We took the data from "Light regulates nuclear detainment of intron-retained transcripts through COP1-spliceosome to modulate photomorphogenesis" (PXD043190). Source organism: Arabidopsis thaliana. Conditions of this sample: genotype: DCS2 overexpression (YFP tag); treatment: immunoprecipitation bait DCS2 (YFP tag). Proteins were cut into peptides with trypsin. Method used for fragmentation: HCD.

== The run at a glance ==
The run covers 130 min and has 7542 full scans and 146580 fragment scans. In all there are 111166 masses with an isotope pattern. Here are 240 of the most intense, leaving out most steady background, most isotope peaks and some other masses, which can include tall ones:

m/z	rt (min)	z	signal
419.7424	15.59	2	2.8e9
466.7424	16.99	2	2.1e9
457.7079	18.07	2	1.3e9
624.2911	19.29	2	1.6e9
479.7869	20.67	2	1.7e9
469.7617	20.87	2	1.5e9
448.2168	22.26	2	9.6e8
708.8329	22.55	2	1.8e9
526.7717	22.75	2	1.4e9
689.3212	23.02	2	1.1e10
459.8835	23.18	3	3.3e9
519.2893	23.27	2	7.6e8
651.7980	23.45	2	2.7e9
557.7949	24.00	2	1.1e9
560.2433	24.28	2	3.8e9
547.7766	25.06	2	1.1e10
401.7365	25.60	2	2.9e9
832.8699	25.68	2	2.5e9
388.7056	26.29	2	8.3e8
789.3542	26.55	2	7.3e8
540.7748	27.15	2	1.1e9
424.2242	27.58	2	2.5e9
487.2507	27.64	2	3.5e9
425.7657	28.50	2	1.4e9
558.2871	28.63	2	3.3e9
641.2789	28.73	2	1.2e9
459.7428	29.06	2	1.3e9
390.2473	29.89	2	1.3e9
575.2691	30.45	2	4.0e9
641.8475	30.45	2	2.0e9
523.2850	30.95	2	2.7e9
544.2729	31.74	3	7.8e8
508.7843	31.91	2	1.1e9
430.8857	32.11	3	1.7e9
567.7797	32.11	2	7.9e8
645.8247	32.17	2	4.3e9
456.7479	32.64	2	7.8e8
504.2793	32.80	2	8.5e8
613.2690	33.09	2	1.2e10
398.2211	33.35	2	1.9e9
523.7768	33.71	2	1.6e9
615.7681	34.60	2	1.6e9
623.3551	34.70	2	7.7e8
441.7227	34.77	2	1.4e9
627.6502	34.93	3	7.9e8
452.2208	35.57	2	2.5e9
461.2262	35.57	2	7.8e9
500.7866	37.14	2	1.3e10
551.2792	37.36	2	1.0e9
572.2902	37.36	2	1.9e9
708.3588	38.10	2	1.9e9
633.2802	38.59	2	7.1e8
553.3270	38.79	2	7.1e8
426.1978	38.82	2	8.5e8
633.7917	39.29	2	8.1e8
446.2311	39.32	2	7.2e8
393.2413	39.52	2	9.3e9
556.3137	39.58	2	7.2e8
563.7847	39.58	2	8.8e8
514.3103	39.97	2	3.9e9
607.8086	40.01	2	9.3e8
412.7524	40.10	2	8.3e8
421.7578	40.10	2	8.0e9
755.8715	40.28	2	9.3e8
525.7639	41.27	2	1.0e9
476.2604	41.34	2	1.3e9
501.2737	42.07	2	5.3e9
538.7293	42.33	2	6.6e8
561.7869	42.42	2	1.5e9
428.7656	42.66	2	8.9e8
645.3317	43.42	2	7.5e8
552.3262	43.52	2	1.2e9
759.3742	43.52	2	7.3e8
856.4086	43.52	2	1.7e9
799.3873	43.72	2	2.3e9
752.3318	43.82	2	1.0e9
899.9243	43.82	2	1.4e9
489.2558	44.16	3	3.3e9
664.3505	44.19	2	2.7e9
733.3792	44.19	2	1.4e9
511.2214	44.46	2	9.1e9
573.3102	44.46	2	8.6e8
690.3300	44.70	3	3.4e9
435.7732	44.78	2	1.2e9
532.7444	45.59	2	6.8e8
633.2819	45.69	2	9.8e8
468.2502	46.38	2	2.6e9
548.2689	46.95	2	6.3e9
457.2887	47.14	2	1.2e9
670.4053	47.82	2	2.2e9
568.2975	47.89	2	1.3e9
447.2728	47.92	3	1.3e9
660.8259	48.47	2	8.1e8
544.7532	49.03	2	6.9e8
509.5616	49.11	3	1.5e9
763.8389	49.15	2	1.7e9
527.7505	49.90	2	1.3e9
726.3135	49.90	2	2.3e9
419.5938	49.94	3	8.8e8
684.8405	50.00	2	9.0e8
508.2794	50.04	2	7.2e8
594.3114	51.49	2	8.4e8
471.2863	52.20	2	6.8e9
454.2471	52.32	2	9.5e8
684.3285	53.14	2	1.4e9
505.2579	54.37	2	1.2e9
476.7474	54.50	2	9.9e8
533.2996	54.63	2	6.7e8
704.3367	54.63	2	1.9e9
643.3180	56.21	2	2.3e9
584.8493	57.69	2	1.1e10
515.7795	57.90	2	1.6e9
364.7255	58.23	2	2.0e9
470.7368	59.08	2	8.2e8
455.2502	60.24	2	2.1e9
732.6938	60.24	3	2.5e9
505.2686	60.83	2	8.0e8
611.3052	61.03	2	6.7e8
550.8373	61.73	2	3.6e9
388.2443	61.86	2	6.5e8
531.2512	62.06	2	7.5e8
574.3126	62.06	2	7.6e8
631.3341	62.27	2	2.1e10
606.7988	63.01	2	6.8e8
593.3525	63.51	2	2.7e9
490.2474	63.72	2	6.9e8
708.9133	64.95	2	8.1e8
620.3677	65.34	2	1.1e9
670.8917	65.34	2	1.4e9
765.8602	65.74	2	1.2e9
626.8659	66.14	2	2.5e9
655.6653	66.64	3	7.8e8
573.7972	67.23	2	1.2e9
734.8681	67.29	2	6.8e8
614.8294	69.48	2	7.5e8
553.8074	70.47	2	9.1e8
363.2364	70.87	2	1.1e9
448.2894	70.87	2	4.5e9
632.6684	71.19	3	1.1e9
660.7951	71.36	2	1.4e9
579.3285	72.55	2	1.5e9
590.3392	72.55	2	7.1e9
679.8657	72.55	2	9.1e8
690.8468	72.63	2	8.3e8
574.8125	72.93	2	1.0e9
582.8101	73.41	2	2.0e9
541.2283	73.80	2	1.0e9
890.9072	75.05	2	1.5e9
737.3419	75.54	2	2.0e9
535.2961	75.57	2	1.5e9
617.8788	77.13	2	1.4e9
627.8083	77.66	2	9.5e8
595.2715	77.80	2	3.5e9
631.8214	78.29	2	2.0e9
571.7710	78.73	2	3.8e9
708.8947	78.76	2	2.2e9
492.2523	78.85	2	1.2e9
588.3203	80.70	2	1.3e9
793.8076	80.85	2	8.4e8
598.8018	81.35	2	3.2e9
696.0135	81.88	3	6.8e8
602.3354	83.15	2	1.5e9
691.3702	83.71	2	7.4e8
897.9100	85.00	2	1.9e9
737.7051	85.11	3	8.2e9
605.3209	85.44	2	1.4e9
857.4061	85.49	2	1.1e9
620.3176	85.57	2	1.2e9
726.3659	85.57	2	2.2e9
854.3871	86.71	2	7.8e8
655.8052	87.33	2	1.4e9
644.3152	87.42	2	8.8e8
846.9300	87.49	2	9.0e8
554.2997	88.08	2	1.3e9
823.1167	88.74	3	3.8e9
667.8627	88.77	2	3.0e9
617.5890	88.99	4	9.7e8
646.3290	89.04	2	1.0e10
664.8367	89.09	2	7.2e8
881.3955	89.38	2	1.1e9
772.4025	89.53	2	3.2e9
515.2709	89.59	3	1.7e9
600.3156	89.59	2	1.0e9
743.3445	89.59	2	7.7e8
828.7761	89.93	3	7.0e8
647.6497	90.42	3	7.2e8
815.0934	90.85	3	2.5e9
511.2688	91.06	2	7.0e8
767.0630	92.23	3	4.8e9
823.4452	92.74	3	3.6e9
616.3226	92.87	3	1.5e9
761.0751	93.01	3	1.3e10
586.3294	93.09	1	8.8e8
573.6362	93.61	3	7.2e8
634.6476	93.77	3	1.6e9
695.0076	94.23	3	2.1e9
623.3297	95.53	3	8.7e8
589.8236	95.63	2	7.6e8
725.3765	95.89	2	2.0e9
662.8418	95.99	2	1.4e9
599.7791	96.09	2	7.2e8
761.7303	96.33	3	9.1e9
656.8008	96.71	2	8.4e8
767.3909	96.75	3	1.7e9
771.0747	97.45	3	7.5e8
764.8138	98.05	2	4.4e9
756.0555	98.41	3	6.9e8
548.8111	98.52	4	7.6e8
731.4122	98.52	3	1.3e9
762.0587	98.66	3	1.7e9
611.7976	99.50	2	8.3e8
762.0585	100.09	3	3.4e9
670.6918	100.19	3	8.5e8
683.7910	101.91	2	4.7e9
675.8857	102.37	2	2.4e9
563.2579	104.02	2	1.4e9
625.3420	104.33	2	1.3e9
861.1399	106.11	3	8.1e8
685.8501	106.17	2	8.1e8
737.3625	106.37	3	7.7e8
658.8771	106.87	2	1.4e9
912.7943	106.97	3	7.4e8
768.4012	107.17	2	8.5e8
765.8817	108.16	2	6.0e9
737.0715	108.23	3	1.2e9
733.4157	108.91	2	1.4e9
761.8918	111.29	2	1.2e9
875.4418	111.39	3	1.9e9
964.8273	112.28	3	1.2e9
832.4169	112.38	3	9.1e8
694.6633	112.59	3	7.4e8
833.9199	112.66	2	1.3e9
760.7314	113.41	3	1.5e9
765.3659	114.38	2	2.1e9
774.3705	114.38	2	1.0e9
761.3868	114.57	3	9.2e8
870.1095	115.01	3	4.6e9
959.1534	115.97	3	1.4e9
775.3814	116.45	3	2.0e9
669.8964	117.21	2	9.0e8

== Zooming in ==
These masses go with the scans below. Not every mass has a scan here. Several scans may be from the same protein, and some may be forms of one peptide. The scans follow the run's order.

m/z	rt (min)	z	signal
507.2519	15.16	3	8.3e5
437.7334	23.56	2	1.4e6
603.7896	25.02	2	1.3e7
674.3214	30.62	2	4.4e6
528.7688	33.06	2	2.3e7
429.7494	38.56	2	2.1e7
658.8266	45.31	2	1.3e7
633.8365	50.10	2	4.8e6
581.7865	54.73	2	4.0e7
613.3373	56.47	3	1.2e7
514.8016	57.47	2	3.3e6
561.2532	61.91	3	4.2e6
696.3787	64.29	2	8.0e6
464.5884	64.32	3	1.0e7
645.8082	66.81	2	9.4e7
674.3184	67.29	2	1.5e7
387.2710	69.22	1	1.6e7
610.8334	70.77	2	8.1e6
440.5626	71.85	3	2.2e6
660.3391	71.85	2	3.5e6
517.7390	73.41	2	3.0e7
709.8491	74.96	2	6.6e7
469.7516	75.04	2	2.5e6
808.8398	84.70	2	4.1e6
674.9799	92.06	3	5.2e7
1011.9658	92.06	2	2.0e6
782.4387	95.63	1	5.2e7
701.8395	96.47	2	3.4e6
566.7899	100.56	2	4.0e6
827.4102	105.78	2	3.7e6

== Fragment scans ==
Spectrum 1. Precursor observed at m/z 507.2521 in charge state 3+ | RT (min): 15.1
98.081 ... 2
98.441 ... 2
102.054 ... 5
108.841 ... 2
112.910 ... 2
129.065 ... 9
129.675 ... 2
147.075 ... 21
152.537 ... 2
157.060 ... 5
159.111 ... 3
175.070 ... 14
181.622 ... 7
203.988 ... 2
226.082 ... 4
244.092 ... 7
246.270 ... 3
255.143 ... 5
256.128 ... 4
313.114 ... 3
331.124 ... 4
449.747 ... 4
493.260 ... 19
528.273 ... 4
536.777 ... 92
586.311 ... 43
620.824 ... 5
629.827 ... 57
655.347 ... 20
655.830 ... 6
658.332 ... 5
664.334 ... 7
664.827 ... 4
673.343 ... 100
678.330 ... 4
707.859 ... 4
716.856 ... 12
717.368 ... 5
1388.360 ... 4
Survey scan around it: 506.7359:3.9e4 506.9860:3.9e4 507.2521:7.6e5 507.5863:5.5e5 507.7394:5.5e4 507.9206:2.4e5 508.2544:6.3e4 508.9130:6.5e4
Peaks accounted for: a2 147.08; b2-H2O 157.06; b2 175.07; b3-H2O 244.09; y2-NH3 255.14; internal-PSA 256.13; b4-H2O 331.12; y8^2+ 449.75; y9^2+ 493.26; y10^2+ 536.78; y11^2+ 586.31; y12-H2O^2+ 620.82; y12^2+ 629.83; y6 655.35; y13-H2O^2+ 664.33; y13-NH3^2+ 664.83; y13^2+ 673.34; y14-H2O^2+ 707.86; y14^2+ 716.86
Best hit: SSSSVSSSRPSAQPR, 0.99

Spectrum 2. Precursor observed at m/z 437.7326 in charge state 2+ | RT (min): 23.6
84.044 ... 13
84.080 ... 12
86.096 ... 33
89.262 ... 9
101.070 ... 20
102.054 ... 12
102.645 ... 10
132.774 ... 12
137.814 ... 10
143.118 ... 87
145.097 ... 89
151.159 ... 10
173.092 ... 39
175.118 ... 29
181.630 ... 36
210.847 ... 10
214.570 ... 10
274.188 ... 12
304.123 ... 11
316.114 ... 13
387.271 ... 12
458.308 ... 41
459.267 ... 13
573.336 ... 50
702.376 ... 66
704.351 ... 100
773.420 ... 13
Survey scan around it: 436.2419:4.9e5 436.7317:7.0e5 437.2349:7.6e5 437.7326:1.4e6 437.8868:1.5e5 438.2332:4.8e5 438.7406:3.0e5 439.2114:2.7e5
Peaks accounted for: immonium E-H2O 84.04; immonium L/I 86.10; immonium E 102.05; a2 145.10; b2 173.09; y1 175.12; y2 274.19; internal-AED 316.11; y3 387.27; y4 458.31; y5 573.34; y6 702.38; y7 773.42
Best hit: TAEDAIVR, 0.99

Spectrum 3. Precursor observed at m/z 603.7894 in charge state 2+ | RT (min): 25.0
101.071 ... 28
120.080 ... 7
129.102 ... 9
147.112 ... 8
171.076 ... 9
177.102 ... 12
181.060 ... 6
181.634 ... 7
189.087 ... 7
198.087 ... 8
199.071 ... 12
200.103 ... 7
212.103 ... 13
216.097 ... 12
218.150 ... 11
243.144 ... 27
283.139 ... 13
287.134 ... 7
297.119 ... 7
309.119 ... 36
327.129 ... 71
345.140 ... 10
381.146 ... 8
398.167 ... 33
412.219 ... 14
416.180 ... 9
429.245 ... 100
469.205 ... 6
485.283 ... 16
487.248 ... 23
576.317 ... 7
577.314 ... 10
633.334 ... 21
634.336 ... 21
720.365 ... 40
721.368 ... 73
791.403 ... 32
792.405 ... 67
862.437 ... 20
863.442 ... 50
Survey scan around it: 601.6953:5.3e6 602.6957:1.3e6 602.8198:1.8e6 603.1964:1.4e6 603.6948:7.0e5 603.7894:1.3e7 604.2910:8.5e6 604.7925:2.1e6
Peaks accounted for: immonium Q 101.07; immonium F 120.08; y1-H2O 129.10; y1 147.11; a2 189.09; internal-SQ-H2O 198.09; b2-H2O 199.07; internal-QA 200.10; internal-PN 212.10; internal-SQ 216.10; y2 218.15; internal-PNA 283.14; internal-SQA 287.13; b3-H2O 327.13; b3 345.14; b4-H2O 398.17; y4-NH3 412.22; b4 416.18; y4 429.25; b5-H2O 469.21; y5 576.32; y6 633.33; y7 720.37; y8 791.40; y9 862.44
Best hit: ESQAASGFPNAK, 0.99

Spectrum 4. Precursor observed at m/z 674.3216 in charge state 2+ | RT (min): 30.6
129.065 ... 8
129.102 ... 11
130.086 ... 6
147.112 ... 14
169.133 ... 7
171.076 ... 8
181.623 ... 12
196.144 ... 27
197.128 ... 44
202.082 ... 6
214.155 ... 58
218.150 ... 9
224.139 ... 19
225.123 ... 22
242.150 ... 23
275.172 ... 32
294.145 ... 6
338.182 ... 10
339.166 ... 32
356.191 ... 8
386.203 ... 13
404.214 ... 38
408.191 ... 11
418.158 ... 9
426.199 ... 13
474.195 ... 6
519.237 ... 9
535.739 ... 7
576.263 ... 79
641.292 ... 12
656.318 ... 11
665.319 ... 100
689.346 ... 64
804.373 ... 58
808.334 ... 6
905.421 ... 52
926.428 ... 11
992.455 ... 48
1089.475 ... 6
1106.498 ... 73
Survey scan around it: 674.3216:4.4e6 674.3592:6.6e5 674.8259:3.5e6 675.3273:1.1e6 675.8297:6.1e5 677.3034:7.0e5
Peaks accounted for: internal-GA 129.07; y1-H2O 129.10; y1-NH3 130.09; y1 147.11; internal-NS 202.08; a2 214.16; y2 218.15; b2-H2O 224.14; b2-NH3 225.12; b2 242.15; y3 275.17; b3-H2O 338.18; b3-NH3 339.17; b3 356.19; y4-H2O 386.20; y4 404.21; internal-NSTD 418.16; b4-NH3 426.20; y5 519.24; y6 576.26; b6-H2O 641.29; p-H2O^2+ 665.32; y7 689.35; y8 804.37; y9 905.42; b9-H2O 926.43; y10 992.46; y11-NH3 1089.48; y11 1106.50
Best hit: QLNSTDIGDEGAK, 0.99

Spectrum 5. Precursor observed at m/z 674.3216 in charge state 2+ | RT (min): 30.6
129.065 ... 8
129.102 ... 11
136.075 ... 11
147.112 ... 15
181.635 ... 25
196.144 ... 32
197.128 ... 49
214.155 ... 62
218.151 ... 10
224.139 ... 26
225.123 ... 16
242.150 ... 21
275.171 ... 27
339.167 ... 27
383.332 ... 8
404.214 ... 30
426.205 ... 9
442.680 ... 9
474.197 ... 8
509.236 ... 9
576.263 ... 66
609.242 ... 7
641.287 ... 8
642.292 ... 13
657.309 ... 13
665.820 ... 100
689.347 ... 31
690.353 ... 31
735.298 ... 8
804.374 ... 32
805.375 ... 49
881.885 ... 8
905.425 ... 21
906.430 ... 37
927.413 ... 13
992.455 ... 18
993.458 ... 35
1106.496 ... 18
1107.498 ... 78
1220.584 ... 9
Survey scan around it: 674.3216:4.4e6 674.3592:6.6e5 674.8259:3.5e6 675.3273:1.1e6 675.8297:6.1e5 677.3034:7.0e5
The same precursor as scan 4 and at about the same time. Recurring here: that scan's y3, y4, y6, y7, y8, y9, y10 and y11.
Peaks accounted for: internal-GA 129.07; y1-H2O 129.10; y1 147.11; a2 214.16; y2 218.15; b2-H2O 224.14; b2-NH3 225.12; b2 242.15; y3 275.17; b3-NH3 339.17; y4 404.21; y6 576.26; b6-H2O 641.29; y7 689.35; y8 804.37; y9 905.43; b9-NH3 927.41; y10 992.46; y11 1106.50
Best hit: QLNSTDIGDEGAK, 0.99

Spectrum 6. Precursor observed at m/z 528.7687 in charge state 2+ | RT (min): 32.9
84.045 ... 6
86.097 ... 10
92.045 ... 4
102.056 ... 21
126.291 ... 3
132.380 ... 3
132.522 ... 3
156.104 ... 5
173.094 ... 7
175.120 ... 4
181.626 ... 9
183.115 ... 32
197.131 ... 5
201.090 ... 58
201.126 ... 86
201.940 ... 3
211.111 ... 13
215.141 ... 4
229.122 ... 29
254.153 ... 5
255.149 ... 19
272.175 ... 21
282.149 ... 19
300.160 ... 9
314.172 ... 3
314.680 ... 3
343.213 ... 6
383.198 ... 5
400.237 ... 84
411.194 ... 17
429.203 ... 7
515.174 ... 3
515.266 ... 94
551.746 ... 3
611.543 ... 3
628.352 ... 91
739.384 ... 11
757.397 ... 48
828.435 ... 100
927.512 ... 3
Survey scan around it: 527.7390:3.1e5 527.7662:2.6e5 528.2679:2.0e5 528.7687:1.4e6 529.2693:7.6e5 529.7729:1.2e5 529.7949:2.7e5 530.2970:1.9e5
Peaks accounted for: immonium E-H2O 84.05; immonium L/I 86.10; a1 102.06; internal-AE-CO 173.09; y1 175.12; internal-AE 201.09; a2 201.13; b2-H2O 211.11; b2 229.12; y2-NH3 255.15; y2 272.18; b3-H2O 282.15; b3 300.16; y6^2+ 314.68; y3 343.21; y4 400.24; b4-H2O 411.19; b4 429.20; y5 515.27; y6 628.35; y7-H2O 739.38; y7 757.40; y8 828.44; y9 927.51
Best hit: EVAEIDGAPR, 0.99

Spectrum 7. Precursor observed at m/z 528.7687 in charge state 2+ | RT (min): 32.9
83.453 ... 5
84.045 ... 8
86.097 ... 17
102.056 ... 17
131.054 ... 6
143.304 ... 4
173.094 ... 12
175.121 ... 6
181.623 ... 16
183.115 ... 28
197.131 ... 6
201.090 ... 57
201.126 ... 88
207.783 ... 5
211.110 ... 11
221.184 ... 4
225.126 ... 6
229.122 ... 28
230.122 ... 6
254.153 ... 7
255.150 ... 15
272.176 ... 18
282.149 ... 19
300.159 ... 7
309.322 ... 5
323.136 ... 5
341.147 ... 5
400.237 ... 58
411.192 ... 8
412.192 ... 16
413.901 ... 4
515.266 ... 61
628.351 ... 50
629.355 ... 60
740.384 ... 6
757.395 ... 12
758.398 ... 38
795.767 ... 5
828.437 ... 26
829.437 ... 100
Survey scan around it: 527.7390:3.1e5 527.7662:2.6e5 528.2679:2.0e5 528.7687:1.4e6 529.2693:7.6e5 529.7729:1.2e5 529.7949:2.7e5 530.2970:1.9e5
The same precursor as scan 6 and at about the same time. The peaks in common include that scan's b3, y1, y2, y4, y5, y6, y7 and y8.
Peaks accounted for: immonium E-H2O 84.05; immonium L/I 86.10; a1 102.06; internal-AE-CO 173.09; y1 175.12; internal-AE 201.09; a2 201.13; b2-H2O 211.11; b2 229.12; y2-NH3 255.15; y2 272.18; b3-H2O 282.15; b3 300.16; y4 400.24; b4-H2O 411.19; y5 515.27; y6 628.35; y7 757.40; y8 828.44
Best hit: EVAEIDGAPR, 0.99

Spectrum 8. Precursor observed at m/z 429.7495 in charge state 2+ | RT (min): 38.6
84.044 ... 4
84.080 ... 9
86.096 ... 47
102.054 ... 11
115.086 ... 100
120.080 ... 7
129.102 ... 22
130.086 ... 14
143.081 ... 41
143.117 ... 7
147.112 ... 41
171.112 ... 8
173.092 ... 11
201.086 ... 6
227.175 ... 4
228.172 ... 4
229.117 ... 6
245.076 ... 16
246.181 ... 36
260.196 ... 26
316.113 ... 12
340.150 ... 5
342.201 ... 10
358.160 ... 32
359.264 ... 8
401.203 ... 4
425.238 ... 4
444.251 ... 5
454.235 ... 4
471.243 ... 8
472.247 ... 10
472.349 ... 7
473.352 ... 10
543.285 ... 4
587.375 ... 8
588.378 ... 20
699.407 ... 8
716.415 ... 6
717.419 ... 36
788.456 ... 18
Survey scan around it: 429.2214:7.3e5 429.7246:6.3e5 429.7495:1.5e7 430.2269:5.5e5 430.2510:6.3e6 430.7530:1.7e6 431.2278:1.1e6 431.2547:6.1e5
Peaks accounted for: immonium E-H2O 84.04; immonium K-NH3 84.08; immonium L/I 86.10; immonium E 102.05; a2 115.09; y1-H2O 129.10; y1-NH3 130.09; b2 143.08; y1 147.11; internal-AE-CO 173.09; internal-AE 201.09; internal-LI 227.18; y2-H2O 228.17; internal-DL 229.12; internal-ED 245.08; y2 246.18; internal-AED 316.11; internal-EDL-H2O 340.15; internal-DLI 342.20; internal-EDL 358.16; y3 359.26; internal-EDLI 471.24; y4 472.35; y5 587.38; y6 716.42
Best hit: AAEDLIVK, 0.99

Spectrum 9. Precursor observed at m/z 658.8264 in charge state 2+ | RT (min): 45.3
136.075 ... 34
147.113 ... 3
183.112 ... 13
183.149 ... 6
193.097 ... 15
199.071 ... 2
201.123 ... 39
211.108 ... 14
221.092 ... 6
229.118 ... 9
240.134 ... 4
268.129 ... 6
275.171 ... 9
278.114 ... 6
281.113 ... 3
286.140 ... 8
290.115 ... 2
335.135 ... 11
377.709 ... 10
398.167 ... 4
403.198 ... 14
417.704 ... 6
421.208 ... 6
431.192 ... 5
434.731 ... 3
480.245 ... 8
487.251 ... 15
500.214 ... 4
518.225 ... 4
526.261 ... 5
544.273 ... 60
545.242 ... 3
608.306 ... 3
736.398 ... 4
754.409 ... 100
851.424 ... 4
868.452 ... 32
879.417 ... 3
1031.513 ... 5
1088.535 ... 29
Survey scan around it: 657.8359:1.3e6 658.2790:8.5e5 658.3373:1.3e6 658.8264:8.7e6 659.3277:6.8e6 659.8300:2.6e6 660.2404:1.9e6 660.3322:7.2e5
Peaks accounted for: immonium Y 136.08; y1 147.11; internal-GY-CO 193.10; a2 201.12; b2-H2O 211.11; internal-GY 221.09; b2 229.12; b3-H2O 268.13; y3 275.17; internal-YN 278.11; b3 286.14; internal-GYN 335.14; y8^2+ 377.71; b4-H2O 431.19; y9^2+ 434.73; internal-PIGPD 480.25; y5 487.25; y6-H2O 526.26; y6 544.27; y8-H2O 736.40; y8 754.41; y9-NH3 851.42; y9 868.45; y10 1031.51; y11 1088.54
Best hit: EVGYNPIGPDGAK, 0.99

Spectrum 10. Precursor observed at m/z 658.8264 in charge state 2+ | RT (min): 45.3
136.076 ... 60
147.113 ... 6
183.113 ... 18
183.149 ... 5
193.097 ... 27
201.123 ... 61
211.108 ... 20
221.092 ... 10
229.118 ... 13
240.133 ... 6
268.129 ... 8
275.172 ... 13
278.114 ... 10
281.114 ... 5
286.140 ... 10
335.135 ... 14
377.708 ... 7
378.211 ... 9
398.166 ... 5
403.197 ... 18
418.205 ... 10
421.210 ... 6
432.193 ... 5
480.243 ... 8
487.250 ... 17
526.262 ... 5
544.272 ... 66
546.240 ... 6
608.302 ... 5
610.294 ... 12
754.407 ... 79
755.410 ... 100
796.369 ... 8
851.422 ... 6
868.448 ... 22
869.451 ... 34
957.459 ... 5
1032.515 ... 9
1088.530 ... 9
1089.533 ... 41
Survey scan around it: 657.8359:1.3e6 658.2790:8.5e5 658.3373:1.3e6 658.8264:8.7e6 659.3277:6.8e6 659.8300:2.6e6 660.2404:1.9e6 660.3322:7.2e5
The same precursor as scan 9 and at about the same time. Recurring here: that scan's y1, y3, y5, y6, y8, y8^2+, y9 and y11.
Peaks accounted for: immonium Y 136.08; y1 147.11; internal-GY-CO 193.10; a2 201.12; b2-H2O 211.11; internal-GY 221.09; b2 229.12; b3-H2O 268.13; y3 275.17; internal-YN 278.11; b3 286.14; internal-GYN 335.14; y8^2+ 377.71; internal-PIGPD 480.24; y5 487.25; y6-H2O 526.26; y6 544.27; y8 754.41; y9-NH3 851.42; y9 868.45; y11 1088.53
Best hit: EVGYNPIGPDGAK, 0.99

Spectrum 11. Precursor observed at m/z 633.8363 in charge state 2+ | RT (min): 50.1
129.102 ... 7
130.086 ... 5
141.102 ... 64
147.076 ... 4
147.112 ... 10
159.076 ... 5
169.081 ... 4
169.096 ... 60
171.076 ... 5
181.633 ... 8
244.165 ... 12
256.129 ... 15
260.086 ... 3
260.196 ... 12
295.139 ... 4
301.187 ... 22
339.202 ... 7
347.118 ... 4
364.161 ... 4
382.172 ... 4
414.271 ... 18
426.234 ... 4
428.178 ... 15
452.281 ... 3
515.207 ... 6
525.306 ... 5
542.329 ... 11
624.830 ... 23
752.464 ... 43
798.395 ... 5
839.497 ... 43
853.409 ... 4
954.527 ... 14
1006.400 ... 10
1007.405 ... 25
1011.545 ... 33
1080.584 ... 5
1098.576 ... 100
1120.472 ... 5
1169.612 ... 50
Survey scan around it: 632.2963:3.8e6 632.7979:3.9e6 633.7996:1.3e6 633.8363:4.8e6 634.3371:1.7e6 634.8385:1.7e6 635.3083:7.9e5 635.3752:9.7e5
Peaks accounted for: y1-H2O 129.10; y1-NH3 130.09; a2 141.10; y1 147.11; internal-AS 159.08; b2 169.10; y2 244.17; b3 256.13; internal-SGD 260.09; b4-H2O 295.14; y3 301.19; internal-PLQ 339.20; internal-SGDS 347.12; y4 414.27; internal-SPLQ 426.23; b5 428.18; b6 515.21; y5-NH3 525.31; y5 542.33; p-H2O^2+ 624.83; y7 752.46; y8 839.50; b9 853.41; y9 954.53; y10 1011.55; y11 1098.58; y12 1169.61
Best hit: PASGDSPLQLGPK, 0.99

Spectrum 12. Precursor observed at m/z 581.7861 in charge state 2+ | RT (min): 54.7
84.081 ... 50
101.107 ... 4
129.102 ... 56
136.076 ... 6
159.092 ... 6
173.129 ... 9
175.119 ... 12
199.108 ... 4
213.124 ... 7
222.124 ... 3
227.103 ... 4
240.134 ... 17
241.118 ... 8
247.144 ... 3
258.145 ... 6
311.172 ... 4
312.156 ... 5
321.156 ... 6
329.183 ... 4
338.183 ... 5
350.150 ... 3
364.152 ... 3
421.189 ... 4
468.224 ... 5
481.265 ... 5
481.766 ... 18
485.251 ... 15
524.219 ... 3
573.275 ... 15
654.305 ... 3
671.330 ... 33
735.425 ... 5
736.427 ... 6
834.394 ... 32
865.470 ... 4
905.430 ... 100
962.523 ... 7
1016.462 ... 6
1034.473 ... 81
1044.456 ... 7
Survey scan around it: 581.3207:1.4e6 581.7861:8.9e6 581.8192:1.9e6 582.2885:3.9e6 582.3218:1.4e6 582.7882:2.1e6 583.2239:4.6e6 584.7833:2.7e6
Peaks accounted for: immonium K-NH3 84.08; a1 101.11; immonium Y 136.08; immonium W 159.09; y1 175.12; b2-H2O 240.13; b2-NH3 241.12; b2 258.15; b3-H2O 311.17; b3-NH3 312.16; y2-NH3 321.16; b3 329.18; y2 338.18; internal-YW 350.15; internal-EAY 364.15; internal-AYW 421.19; y3-NH3 468.22; y3 485.25; p-NH3^2+ 573.28; y4-NH3 654.31; y4 671.33; y5 834.39; y6 905.43; y7-H2O 1016.46; y7 1034.47
Best hit: KEAYWFYR, 0.99

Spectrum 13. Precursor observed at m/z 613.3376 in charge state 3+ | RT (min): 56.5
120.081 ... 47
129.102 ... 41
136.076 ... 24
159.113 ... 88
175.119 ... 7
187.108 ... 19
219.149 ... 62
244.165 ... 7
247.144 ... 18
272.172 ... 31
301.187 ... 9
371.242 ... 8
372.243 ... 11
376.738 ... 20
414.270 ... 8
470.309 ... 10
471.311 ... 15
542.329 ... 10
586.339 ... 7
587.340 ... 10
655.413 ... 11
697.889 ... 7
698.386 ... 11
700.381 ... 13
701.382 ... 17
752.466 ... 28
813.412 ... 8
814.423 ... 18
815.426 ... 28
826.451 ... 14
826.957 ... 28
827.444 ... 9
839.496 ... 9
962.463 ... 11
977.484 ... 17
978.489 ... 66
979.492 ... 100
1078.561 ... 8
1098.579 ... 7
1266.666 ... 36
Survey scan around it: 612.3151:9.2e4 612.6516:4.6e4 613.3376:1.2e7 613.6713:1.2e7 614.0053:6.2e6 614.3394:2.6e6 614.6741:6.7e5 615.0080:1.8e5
Relative to scan 11, this peptide measures about 571.33 Da heavier. Recurring here: scan 11's y2, y3, y4, y5, y7, y8 and y11.
Peaks accounted for: y1-H2O 129.10; a2 159.11; b2 187.11; y2 244.17; y3 301.19; y7^2+ 376.74; y4 414.27; y5 542.33; y6 655.41; y14^2+ 697.89; y14^2+ M+1 698.39; y7 752.47; y17^2+ 826.45; y17^2+ M+1 826.96; y8 839.50; y11 1098.58; y13 1266.67
Best hit: SVTGVKPASGDSPLQLGPK, 0.99

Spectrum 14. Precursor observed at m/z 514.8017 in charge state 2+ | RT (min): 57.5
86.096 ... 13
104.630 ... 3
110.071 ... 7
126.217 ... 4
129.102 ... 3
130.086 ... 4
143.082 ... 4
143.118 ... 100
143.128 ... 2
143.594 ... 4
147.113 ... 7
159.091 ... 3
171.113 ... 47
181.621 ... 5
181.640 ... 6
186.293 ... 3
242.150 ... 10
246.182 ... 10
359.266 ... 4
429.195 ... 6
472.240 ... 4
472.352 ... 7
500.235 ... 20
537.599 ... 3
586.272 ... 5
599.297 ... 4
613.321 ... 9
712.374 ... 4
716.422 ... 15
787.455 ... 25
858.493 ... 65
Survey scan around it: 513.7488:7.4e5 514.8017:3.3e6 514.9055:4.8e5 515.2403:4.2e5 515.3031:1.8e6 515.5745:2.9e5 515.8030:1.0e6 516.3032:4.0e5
Against scan 8, this peptide measures about 170.10 Da heavier. Recurring here: scan 8's y1, y2, y3, y4 and y6.
Peaks accounted for: immonium L/I 86.10; y1-H2O 129.10; y1-NH3 130.09; internal-AA 143.08; a2 143.12; y1 147.11; b2 171.11; b3 242.15; y2 246.18; y3 359.27; internal-AEDL 429.20; y4 472.35; y6 716.42; y7 787.46; y8 858.49
Best hit: AVAAEDLIVK, 0.99

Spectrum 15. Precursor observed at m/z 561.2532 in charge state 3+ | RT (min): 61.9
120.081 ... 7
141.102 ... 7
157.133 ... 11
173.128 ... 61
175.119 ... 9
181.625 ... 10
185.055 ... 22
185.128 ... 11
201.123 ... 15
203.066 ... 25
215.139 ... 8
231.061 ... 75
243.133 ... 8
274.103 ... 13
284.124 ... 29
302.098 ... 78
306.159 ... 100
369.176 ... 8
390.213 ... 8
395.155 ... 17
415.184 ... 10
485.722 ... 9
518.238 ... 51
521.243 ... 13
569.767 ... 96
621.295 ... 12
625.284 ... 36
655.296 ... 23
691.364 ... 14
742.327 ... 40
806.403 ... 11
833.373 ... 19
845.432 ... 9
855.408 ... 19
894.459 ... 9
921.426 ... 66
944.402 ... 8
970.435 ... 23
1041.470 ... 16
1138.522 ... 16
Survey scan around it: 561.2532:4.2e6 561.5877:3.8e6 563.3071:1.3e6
Peaks accounted for: internal-AL-CO 157.13; internal-LS-CO 173.13; y1 175.12; internal-AL 185.13; internal-LS 201.12; a2 203.07; internal-LE-CO 215.14; b2 231.06; internal-LE 243.13; a3 274.10; internal-PAD 284.12; b3 302.10; y2 306.16; b4 415.18; y8^2+ 485.72; y4 518.24; y9^2+ 521.24; y10^2+ 569.77; internal-PADLSH 621.30; y11-H2O^2+ 625.28; y5 655.30; y6 742.33; y7 855.41; y8 970.44; y9 1041.47; y10 1138.52
Best hit: DDALEPADLSHPDMR, 0.99

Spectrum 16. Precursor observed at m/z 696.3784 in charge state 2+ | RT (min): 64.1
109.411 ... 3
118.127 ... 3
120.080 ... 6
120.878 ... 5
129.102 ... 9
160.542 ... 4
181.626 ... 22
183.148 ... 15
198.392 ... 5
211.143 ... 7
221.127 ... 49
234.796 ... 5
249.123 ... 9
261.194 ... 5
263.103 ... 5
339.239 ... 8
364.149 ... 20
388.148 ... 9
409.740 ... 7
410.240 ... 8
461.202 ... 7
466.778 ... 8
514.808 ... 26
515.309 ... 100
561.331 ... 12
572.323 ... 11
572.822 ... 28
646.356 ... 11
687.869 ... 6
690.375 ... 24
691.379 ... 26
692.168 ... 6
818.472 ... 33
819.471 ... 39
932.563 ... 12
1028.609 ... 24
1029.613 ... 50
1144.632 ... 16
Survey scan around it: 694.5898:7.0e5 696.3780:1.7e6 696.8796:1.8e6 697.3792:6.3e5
Peaks accounted for: immonium F 120.08; a2 221.13; b2 249.12; internal-PIK 339.24; b3 364.15; y7^2+ 409.74; b4 461.20; y9^2+ 514.81; y5 561.33; y10^2+ 572.32; p-NH3^2+ 687.87; y6 690.38; y7 818.47; y9 1028.61
Best hit: TFDPIKESIVSR, 0.99

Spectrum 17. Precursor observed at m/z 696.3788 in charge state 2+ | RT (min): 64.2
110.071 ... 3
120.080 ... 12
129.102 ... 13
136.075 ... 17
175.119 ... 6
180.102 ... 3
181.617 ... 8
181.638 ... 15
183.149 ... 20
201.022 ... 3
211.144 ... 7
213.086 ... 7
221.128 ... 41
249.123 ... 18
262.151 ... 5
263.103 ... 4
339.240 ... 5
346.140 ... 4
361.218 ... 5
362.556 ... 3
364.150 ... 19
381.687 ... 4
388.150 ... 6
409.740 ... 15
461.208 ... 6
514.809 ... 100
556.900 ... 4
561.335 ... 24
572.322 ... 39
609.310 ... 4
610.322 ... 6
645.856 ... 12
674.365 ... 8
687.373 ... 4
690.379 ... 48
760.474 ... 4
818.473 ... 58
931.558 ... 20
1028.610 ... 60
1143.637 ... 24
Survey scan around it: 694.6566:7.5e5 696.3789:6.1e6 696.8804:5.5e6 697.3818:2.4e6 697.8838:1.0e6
Same precursor as scan 16 and at about the same time. Recurring here: scan 16's b4, y5, y6, y7, y7^2+, y9, y9^2+ and y10^2+.
Peaks accounted for: immonium F 120.08; y1 175.12; internal-PI-CO 183.15; internal-PI 211.14; internal-DP 213.09; a2 221.13; b2 249.12; y2 262.15; internal-FD 263.10; internal-PIK 339.24; b3-H2O 346.14; y3 361.22; b3 364.15; y7^2+ 409.74; b4 461.21; y9^2+ 514.81; y5 561.34; y10^2+ 572.32; y11^2+ 645.86; p-H2O^2+ 687.37; y6 690.38; y7 818.47; y8 931.56; y9 1028.61; y10 1143.64
Best hit: TFDPIKESIVSR, 0.99

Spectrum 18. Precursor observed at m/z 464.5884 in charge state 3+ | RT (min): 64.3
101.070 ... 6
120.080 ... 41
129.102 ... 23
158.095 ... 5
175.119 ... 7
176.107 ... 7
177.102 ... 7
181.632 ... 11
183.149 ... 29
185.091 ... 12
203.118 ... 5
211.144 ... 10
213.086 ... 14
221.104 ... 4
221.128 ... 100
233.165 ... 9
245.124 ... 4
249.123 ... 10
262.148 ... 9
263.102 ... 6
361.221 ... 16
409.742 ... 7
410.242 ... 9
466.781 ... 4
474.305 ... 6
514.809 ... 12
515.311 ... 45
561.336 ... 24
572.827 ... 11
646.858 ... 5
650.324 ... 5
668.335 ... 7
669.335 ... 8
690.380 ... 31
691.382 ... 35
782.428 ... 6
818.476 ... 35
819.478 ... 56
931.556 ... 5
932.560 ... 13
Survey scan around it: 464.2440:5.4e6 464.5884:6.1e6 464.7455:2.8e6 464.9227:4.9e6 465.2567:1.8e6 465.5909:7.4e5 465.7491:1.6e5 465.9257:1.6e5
Same neutral mass as scan 17, in a different charge state and at about the same time. Shared peaks include scan 17's y2, y3, y5, y6, y7, y7^2+, y8 and y9^2+.
Peaks accounted for: immonium F 120.08; y1-NH3 158.10; y1 175.12; internal-PI-CO 183.15; internal-DP-CO 185.09; internal-PI 211.14; internal-DP 213.09; a2 221.13; y2-NH3 245.12; b2 249.12; y2 262.15; internal-FD 263.10; y3 361.22; y7^2+ 409.74; y4 474.31; y9^2+ 514.81; y5 561.34; y6 690.38; y7 818.48; y8 931.56
Best hit: TFDPIKESIVSR, 0.99

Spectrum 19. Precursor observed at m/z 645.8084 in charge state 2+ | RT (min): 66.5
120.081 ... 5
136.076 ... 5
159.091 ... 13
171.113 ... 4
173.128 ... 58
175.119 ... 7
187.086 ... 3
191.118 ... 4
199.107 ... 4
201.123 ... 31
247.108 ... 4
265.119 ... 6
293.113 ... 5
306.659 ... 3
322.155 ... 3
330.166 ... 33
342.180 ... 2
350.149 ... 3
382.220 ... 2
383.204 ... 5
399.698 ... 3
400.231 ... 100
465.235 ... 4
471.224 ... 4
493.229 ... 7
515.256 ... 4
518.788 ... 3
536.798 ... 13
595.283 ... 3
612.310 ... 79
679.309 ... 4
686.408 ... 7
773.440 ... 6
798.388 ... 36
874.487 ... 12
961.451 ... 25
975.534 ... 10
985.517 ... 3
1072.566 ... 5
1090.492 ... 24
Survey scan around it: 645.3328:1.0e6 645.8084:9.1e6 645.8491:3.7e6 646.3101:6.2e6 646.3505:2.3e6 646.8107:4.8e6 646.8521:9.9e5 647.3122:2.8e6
Peaks accounted for: immonium Y 136.08; immonium W 159.09; a2 173.13; y1 175.12; b2 201.12; internal-EY-CO 265.12; internal-EY 293.11; y5^2+ 306.66; internal-YW-CO 322.16; b3 330.17; internal-YW 350.15; y3-H2O 382.22; y3-NH3 383.20; y6^2+ 399.70; y3 400.23; a4 465.24; b4 493.23; y4 515.26; y5-NH3 595.28; y5 612.31; b5 679.31; y6 798.39; y7 961.45; y8 1090.49
Best hit: SIEYWPDPQR, 0.99

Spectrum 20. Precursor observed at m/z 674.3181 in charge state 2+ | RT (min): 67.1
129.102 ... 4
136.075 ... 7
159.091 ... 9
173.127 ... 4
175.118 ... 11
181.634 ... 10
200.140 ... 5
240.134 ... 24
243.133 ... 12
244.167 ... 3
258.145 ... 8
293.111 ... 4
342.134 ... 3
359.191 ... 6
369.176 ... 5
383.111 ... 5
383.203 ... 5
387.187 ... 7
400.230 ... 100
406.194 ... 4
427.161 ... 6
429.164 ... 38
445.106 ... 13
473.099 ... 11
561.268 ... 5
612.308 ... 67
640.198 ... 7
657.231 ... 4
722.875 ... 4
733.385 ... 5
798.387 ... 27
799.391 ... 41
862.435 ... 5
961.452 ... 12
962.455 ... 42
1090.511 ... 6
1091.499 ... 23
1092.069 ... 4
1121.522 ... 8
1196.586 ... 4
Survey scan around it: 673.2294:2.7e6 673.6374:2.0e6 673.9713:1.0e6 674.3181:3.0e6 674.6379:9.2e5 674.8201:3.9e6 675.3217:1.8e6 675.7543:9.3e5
Relative to scan 19, the neutral mass is about 57.02 Da heavier. The peaks in common include scan 19's y1, y3, y5, y6 and y7. Shifted by that mass: scan 19's b2 to 258.15 (b3 here), b3 to 387.19 (b4 here).
Peaks accounted for: immonium Y 136.08; immonium W 159.09; y1 175.12; b3-H2O 240.13; internal-IE 243.13; b3 258.15; internal-EY 293.11; a4 359.19; b4-H2O 369.18; y3-NH3 383.20; b4 387.19; y3 400.23; y5 612.31; y6 798.39; y7 961.45
Best hit: GSIEYWPDPQR, 0.99

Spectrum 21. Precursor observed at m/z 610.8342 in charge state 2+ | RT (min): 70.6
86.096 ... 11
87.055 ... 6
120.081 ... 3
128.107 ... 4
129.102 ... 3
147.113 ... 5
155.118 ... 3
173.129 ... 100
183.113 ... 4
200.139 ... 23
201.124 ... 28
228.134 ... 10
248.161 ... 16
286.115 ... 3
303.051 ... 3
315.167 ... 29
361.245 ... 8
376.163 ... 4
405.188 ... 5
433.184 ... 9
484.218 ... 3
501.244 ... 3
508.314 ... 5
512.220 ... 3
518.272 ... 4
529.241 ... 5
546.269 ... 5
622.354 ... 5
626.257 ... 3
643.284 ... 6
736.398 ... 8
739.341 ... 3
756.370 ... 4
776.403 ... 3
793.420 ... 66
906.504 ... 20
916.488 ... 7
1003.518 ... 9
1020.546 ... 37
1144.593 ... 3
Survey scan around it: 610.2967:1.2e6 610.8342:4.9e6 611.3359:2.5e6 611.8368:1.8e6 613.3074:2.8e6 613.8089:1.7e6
Peaks accounted for: immonium L/I 86.10; immonium N 87.06; immonium F 120.08; y1-H2O 129.10; y1 147.11; a2 173.13; b2-H2O 183.11; internal-IN-CO 200.14; b2 201.12; internal-IN 228.13; y2 248.16; internal-GNN 286.12; b3 315.17; y3 361.25; internal-NNF 376.16; internal-GNNF 433.18; y4 508.31; y5 622.35; y6 736.40; y7 793.42; y8 906.50; y9-NH3 1003.52; y9 1020.55
Best hit: SINLGNNFITK, 0.99

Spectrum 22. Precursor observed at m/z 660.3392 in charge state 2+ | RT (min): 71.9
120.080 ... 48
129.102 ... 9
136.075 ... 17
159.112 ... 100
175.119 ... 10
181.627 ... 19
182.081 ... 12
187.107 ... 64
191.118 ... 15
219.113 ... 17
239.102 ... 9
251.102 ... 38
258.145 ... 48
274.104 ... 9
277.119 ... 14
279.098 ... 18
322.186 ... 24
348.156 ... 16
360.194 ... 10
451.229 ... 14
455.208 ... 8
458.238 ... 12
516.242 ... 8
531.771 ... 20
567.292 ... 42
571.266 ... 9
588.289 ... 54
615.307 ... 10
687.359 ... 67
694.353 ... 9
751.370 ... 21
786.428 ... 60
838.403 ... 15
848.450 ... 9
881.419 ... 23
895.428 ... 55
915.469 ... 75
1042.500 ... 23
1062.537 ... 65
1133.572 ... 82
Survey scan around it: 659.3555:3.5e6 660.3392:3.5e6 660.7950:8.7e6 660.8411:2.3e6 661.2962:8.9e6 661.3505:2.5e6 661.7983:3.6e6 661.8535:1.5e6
Peaks accounted for: immonium F 120.08; a2 159.11; y1 175.12; b2 187.11; internal-AF-CO 191.12; internal-AF 219.11; b3 258.15; internal-FE 277.12; y2 322.19; internal-AFE 348.16; y3 451.23; y7^2+ 458.24; b5-H2O 516.24; y8^2+ 531.77; y9^2+ 567.29; y4-NH3 571.27; y4 588.29; b6-H2O 615.31; y5 687.36; y6 786.43; y7 915.47; y8 1062.54; y9 1133.57
Best hit: SVAFEVVHEFR, 0.99

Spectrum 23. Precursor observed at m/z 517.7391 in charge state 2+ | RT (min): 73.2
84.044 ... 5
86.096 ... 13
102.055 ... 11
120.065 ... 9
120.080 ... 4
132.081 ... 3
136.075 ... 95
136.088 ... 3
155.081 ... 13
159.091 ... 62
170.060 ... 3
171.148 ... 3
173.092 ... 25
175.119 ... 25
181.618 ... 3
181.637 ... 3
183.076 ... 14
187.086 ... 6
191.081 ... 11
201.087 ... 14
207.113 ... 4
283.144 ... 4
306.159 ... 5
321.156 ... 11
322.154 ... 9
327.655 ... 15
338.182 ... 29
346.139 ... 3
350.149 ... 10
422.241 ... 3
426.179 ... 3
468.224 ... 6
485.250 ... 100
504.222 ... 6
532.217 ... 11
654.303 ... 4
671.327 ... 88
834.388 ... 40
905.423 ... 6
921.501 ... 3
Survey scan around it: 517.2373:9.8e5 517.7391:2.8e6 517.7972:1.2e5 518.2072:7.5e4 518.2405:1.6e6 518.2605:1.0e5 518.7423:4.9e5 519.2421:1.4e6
Relative to scan 12, this peptide measures about 128.09 Da lighter. Shared peaks include scan 12's y1, y2, y3, y4, y5 and y6. Shifted by that mass: that scan's b3 to 201.09 (b2 here).
Peaks accounted for: immonium E-H2O 84.04; a1 102.06; immonium F 120.08; immonium Y 136.08; immonium W 159.09; a2 173.09; y1 175.12; b2-H2O 183.08; b2 201.09; y2-NH3 321.16; internal-YW-CO 322.15; y4-NH3^2+ 327.66; y2 338.18; b3-H2O 346.14; internal-YW 350.15; y3-NH3 468.22; y3 485.25; b4-H2O 532.22; y4-NH3 654.30; y4 671.33; y5 834.39; y6 905.42
Best hit: EAYWFYR, 0.99

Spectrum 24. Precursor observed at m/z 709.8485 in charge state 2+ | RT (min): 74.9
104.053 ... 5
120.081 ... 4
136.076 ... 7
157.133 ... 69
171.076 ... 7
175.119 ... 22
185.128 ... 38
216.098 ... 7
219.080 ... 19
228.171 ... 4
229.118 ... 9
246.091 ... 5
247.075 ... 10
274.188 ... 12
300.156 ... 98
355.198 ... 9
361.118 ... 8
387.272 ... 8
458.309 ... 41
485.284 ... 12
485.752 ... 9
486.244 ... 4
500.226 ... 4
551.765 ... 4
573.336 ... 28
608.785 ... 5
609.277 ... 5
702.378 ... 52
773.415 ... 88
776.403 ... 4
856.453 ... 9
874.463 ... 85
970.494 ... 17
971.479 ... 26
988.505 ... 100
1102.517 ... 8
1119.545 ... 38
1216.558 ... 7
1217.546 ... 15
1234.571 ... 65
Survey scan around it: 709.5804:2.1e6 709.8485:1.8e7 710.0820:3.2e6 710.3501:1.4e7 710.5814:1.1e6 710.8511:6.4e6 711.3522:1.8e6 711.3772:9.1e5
Against scan 2, this peptide measures about 544.23 Da heavier. Shared peaks include scan 2's y1, y2, y3, y4, y5, y6 and y7.
Peaks accounted for: immonium M 104.05; a2 157.13; y1 175.12; b2 185.13; internal-NT 216.10; internal-DM-CO 219.08; internal-LD 229.12; internal-MN 246.09; internal-DM 247.08; y2 274.19; b3 300.16; internal-DMN 361.12; y3 387.27; y4 458.31; y9-H2O^2+ 485.75; y9-NH3^2+ 486.24; y10-NH3^2+ 551.77; y5 573.34; y11-H2O^2+ 608.79; y11-NH3^2+ 609.28; y6 702.38; y7 773.42; y8-H2O 856.45; y8 874.46; y9-H2O 970.49; y9-NH3 971.48; y9 988.51; y10-NH3 1102.52; y10 1119.55; y11-H2O 1216.56; y11-NH3 1217.55; y11 1234.57
Best hit: ALDMNTAEDAIVR, 0.99

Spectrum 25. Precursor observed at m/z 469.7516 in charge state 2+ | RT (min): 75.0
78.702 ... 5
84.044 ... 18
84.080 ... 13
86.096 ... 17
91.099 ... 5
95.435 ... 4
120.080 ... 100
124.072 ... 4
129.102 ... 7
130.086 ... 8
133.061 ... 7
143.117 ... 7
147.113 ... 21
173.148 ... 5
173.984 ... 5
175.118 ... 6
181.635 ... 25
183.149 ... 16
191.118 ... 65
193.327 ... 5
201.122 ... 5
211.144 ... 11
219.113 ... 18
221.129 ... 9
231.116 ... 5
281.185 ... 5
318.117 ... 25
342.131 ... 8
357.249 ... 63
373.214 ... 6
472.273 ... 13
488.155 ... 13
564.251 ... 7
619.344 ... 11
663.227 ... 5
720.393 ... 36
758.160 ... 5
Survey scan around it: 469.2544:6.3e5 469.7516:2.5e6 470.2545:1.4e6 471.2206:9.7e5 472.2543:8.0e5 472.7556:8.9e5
Peaks accounted for: immonium K-NH3 84.08; immonium L/I 86.10; immonium F 120.08; y1-H2O 129.10; y1-NH3 130.09; y1 147.11; internal-PI-CO 183.15; a2 191.12; internal-PI 211.14; b2 219.11; y3 357.25; y4 472.27; b5-H2O 564.25; y5 619.34; y6 720.39
Best hit: AFTFDPIK, 0.99

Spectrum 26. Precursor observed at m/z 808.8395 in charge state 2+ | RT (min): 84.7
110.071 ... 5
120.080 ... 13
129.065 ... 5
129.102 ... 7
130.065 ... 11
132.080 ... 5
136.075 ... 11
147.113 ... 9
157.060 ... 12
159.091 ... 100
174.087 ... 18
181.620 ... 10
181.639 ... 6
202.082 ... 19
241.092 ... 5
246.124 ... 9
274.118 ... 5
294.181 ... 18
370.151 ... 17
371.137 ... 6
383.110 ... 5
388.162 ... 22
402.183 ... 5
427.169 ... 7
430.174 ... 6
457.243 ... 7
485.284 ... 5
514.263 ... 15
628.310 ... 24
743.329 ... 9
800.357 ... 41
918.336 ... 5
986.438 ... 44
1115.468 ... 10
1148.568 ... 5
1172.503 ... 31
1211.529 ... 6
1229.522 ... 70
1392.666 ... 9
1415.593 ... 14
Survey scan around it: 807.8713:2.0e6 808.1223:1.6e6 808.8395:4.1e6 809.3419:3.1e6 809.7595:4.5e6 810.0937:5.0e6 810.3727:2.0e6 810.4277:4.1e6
Peaks accounted for: immonium F 120.08; y1-H2O 129.10; immonium Y 136.08; y1 147.11; immonium W 159.09; a2 174.09; b2 202.08; internal-SW-CO 246.12; internal-SW 274.12; y2 294.18; b3-H2O 370.15; b3-NH3 371.14; b3 388.16; b4-H2O 427.17; internal-WGGE 430.17; y3 457.24; y4 514.26; y5 628.31; y6 743.33; y7 800.36; y8 986.44; y9 1115.47; y10 1172.50; y11-H2O 1211.53; y11 1229.52; y12 1415.59
Best hit: NSWGGEWGDNGYFK, 0.99

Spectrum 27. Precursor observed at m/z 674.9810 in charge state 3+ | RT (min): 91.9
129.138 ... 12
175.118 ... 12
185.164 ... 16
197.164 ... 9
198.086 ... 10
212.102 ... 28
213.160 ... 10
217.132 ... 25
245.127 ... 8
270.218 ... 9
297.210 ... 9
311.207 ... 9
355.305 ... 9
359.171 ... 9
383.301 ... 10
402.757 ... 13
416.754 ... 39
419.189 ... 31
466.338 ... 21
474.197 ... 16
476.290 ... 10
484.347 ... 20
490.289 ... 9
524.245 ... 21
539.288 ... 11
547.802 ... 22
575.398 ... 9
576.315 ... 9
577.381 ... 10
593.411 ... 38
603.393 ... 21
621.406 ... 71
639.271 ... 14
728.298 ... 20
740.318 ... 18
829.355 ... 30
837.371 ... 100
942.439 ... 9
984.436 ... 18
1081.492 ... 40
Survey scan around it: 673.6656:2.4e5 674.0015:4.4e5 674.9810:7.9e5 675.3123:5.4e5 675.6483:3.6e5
Peaks accounted for: y1 175.12; a2 185.16; b2 213.16; y7^2+ 419.19; y4 524.25; y5 639.27; y6 740.32; b8 829.36; y7 837.37; b9 942.44; y8 984.44; y9 1081.49
Best hit: IVEGDAEDLPFPTDYADR, 0.99

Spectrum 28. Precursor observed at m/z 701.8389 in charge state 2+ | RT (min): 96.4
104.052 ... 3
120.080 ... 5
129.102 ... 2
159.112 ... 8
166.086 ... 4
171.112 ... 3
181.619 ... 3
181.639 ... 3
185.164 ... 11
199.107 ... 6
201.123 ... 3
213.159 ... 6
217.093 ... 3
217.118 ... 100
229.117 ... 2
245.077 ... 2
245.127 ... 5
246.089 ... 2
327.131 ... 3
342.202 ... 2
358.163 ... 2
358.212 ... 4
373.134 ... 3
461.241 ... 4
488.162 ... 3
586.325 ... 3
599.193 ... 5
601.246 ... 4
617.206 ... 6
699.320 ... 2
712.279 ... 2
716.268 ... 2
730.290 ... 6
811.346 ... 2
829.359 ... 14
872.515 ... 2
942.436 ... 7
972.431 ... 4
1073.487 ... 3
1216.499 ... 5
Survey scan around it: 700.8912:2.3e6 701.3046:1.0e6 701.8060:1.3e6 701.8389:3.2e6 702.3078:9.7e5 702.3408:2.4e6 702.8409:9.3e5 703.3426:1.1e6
Relative to scan 27, the neutral mass is about 620.26 Da lighter. Shared peaks include scan 27's b2, b8 and b9. Moved by the same mass: that scan's y7 to 217.12 (y2 here), y9 to 461.24 (y4 here).
Peaks accounted for: immonium F 120.08; a2 185.16; y2-H2O 199.11; internal-VE-CO 201.12; b2 213.16; y2 217.12; internal-VE 229.12; internal-ED 245.08; internal-PF 245.13; b3 342.20; internal-EDL 358.16; internal-LPF 358.21; internal-EGDA 373.13; y4 461.24; b8-H2O 811.35; b8 829.36; b9 942.44
Best hit: IVEGDAEDLPFPT, 0.85

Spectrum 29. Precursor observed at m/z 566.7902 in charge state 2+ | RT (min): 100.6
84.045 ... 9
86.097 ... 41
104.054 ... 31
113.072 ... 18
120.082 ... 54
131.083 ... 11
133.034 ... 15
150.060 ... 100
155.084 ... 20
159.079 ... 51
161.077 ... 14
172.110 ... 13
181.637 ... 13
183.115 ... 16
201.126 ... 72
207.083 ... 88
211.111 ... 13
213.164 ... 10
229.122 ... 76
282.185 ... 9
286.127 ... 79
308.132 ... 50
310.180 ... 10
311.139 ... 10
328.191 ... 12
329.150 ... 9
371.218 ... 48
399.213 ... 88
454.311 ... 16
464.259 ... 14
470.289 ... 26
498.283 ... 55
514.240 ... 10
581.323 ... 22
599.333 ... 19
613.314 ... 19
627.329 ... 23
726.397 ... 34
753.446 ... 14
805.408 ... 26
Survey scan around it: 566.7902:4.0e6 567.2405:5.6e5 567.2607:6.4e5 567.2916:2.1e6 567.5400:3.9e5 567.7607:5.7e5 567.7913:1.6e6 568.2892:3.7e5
Peaks accounted for: immonium E-H2O 84.05; immonium L/I 86.10; immonium M 104.05; internal-TG-CO 131.08; y1 150.06; internal-PG 155.08; internal-TG 159.08; a2 201.13; y2 207.08; b2-H2O 211.11; internal-IV 213.16; b2 229.12; internal-PGM 286.13; y3 308.13; b3-H2O 310.18; b3 328.19; internal-PGMI 399.21; b5-H2O 464.26; internal-PGMIV 498.28; internal-PGMIVT 599.33; b6 613.31; b7 726.40; y8 805.41
Best hit: EVVPGMIVTGM, 0.99

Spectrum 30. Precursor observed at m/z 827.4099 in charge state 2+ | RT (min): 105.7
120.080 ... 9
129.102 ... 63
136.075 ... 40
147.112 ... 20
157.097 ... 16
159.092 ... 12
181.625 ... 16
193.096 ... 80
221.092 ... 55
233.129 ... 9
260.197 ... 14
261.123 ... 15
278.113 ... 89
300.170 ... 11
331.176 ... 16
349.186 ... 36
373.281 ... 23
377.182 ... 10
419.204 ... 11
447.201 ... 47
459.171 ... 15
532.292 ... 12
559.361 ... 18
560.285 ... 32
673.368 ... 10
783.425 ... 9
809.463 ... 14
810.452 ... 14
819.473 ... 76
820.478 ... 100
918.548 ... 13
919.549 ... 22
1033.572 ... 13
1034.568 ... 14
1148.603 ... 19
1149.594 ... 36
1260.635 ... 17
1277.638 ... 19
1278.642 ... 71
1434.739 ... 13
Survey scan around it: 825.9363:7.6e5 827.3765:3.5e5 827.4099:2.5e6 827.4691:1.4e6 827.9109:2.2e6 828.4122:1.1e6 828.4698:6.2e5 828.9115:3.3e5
Peaks accounted for: y1-H2O 129.10; immonium Y 136.08; y1 147.11; internal-GV 157.10; immonium W 159.09; a2 193.10; b2 221.09; internal-PY-CO 233.13; y2 260.20; internal-PY 261.12; b3 278.11; internal-WL 300.17; a4 349.19; y3 373.28; b4 377.18; internal-PYW 447.20; internal-VEDD 459.17; y4 559.36; internal-PYWL 560.29; internal-PYWLI 673.37; y6 819.47; y7 918.55; y8 1033.57; y8 M+1 1034.57; y9 1148.60; y10 1277.64
Best hit: GYGVEDDVPYWLIK, 0.99

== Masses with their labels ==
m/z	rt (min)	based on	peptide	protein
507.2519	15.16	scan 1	SSSSVSSSRPSAQPR	VTE3
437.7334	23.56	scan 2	TAEDAIVR	THI1
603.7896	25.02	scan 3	ESQAASGFPNAK	T10O24.12 (Q9XIK2)
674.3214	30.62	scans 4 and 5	QLNSTDIGDEGAK	T10O24.12 (Q9XIK2)
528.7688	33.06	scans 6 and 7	EVAEIDGAPR	THI1
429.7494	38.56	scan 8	AAEDLIVK	THI1
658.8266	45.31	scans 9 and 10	EVGYNPIGPDGAK	T10O24.12 (Q9XIK2)
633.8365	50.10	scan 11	PASGDSPLQLGPK	VTE3
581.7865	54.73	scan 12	KEAYWFYR	VTE3
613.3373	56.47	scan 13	SVTGVKPASGDSPLQLGPK	VTE3
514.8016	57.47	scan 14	AVAAEDLIVK	THI1
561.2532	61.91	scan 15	DDALEPADLSHPDMR	VTE3
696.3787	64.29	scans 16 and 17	TFDPIKESIVSR	THI1
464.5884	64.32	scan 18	TFDPIKESIVSR	THI1
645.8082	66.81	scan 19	SIEYWPDPQR	VTE3
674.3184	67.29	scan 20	GSIEYWPDPQR	VTE3
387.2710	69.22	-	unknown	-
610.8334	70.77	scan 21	SINLGNNFITK	T10O24.12 (Q9XIK2)
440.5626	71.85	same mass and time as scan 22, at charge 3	SVAFEVVHEFR	At3g45310
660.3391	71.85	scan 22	SVAFEVVHEFR	At3g45310
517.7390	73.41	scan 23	EAYWFYR	VTE3
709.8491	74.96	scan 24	ALDMNTAEDAIVR	THI1
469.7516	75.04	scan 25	AFTFDPIK	THI1
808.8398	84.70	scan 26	NSWGGEWGDNGYFK	At3g45310
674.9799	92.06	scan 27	IVEGDAEDLPFPTDYADR	VTE3
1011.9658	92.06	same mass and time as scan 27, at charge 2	IVEGDAEDLPFPTDYADR	VTE3
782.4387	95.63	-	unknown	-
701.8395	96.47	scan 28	IVEGDAEDLPFPT	VTE3
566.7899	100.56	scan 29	EVVPGMIVTGM	THI1
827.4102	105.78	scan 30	GYGVEDDVPYWLIK	At3g45310

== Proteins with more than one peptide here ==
- Scans 1, 11, 12, 13, 15, 19, 20, 23, 27 and 28: 10 peptides of 2-methyl-6-phytyl-1,4-hydroquinone methyltransferase, chloroplastic (VTE3, Q9LY74). These scans cover residues 51-65, 71-78, 99-113, 161-178, 183-193 and 272-290 of its 338 residues.
- Scans 2, 6, 7, 8, 14, 16, 17, 18, 24, 25 and 29: 8 peptides of Thiamine thiazole synthase, chloroplastic (THI1, Q38814). These scans cover residues 55-68, 184-193, 259-271 and 275-295 of its 349 residues.
- Scans 3, 4, 5, 9, 10 and 21: 4 peptides of T10O24.12 (Q9XIK2). These scans cover residues 58-69, 261-273, 500-512 and 646-656 of its 681 residues.
- Scans 22, 26 and 30: 3 peptides of Thiol protease aleurain-like (At3g45310, Q8RWQ9). These scans cover residues 274-284 and 311-338 of its 358 residues.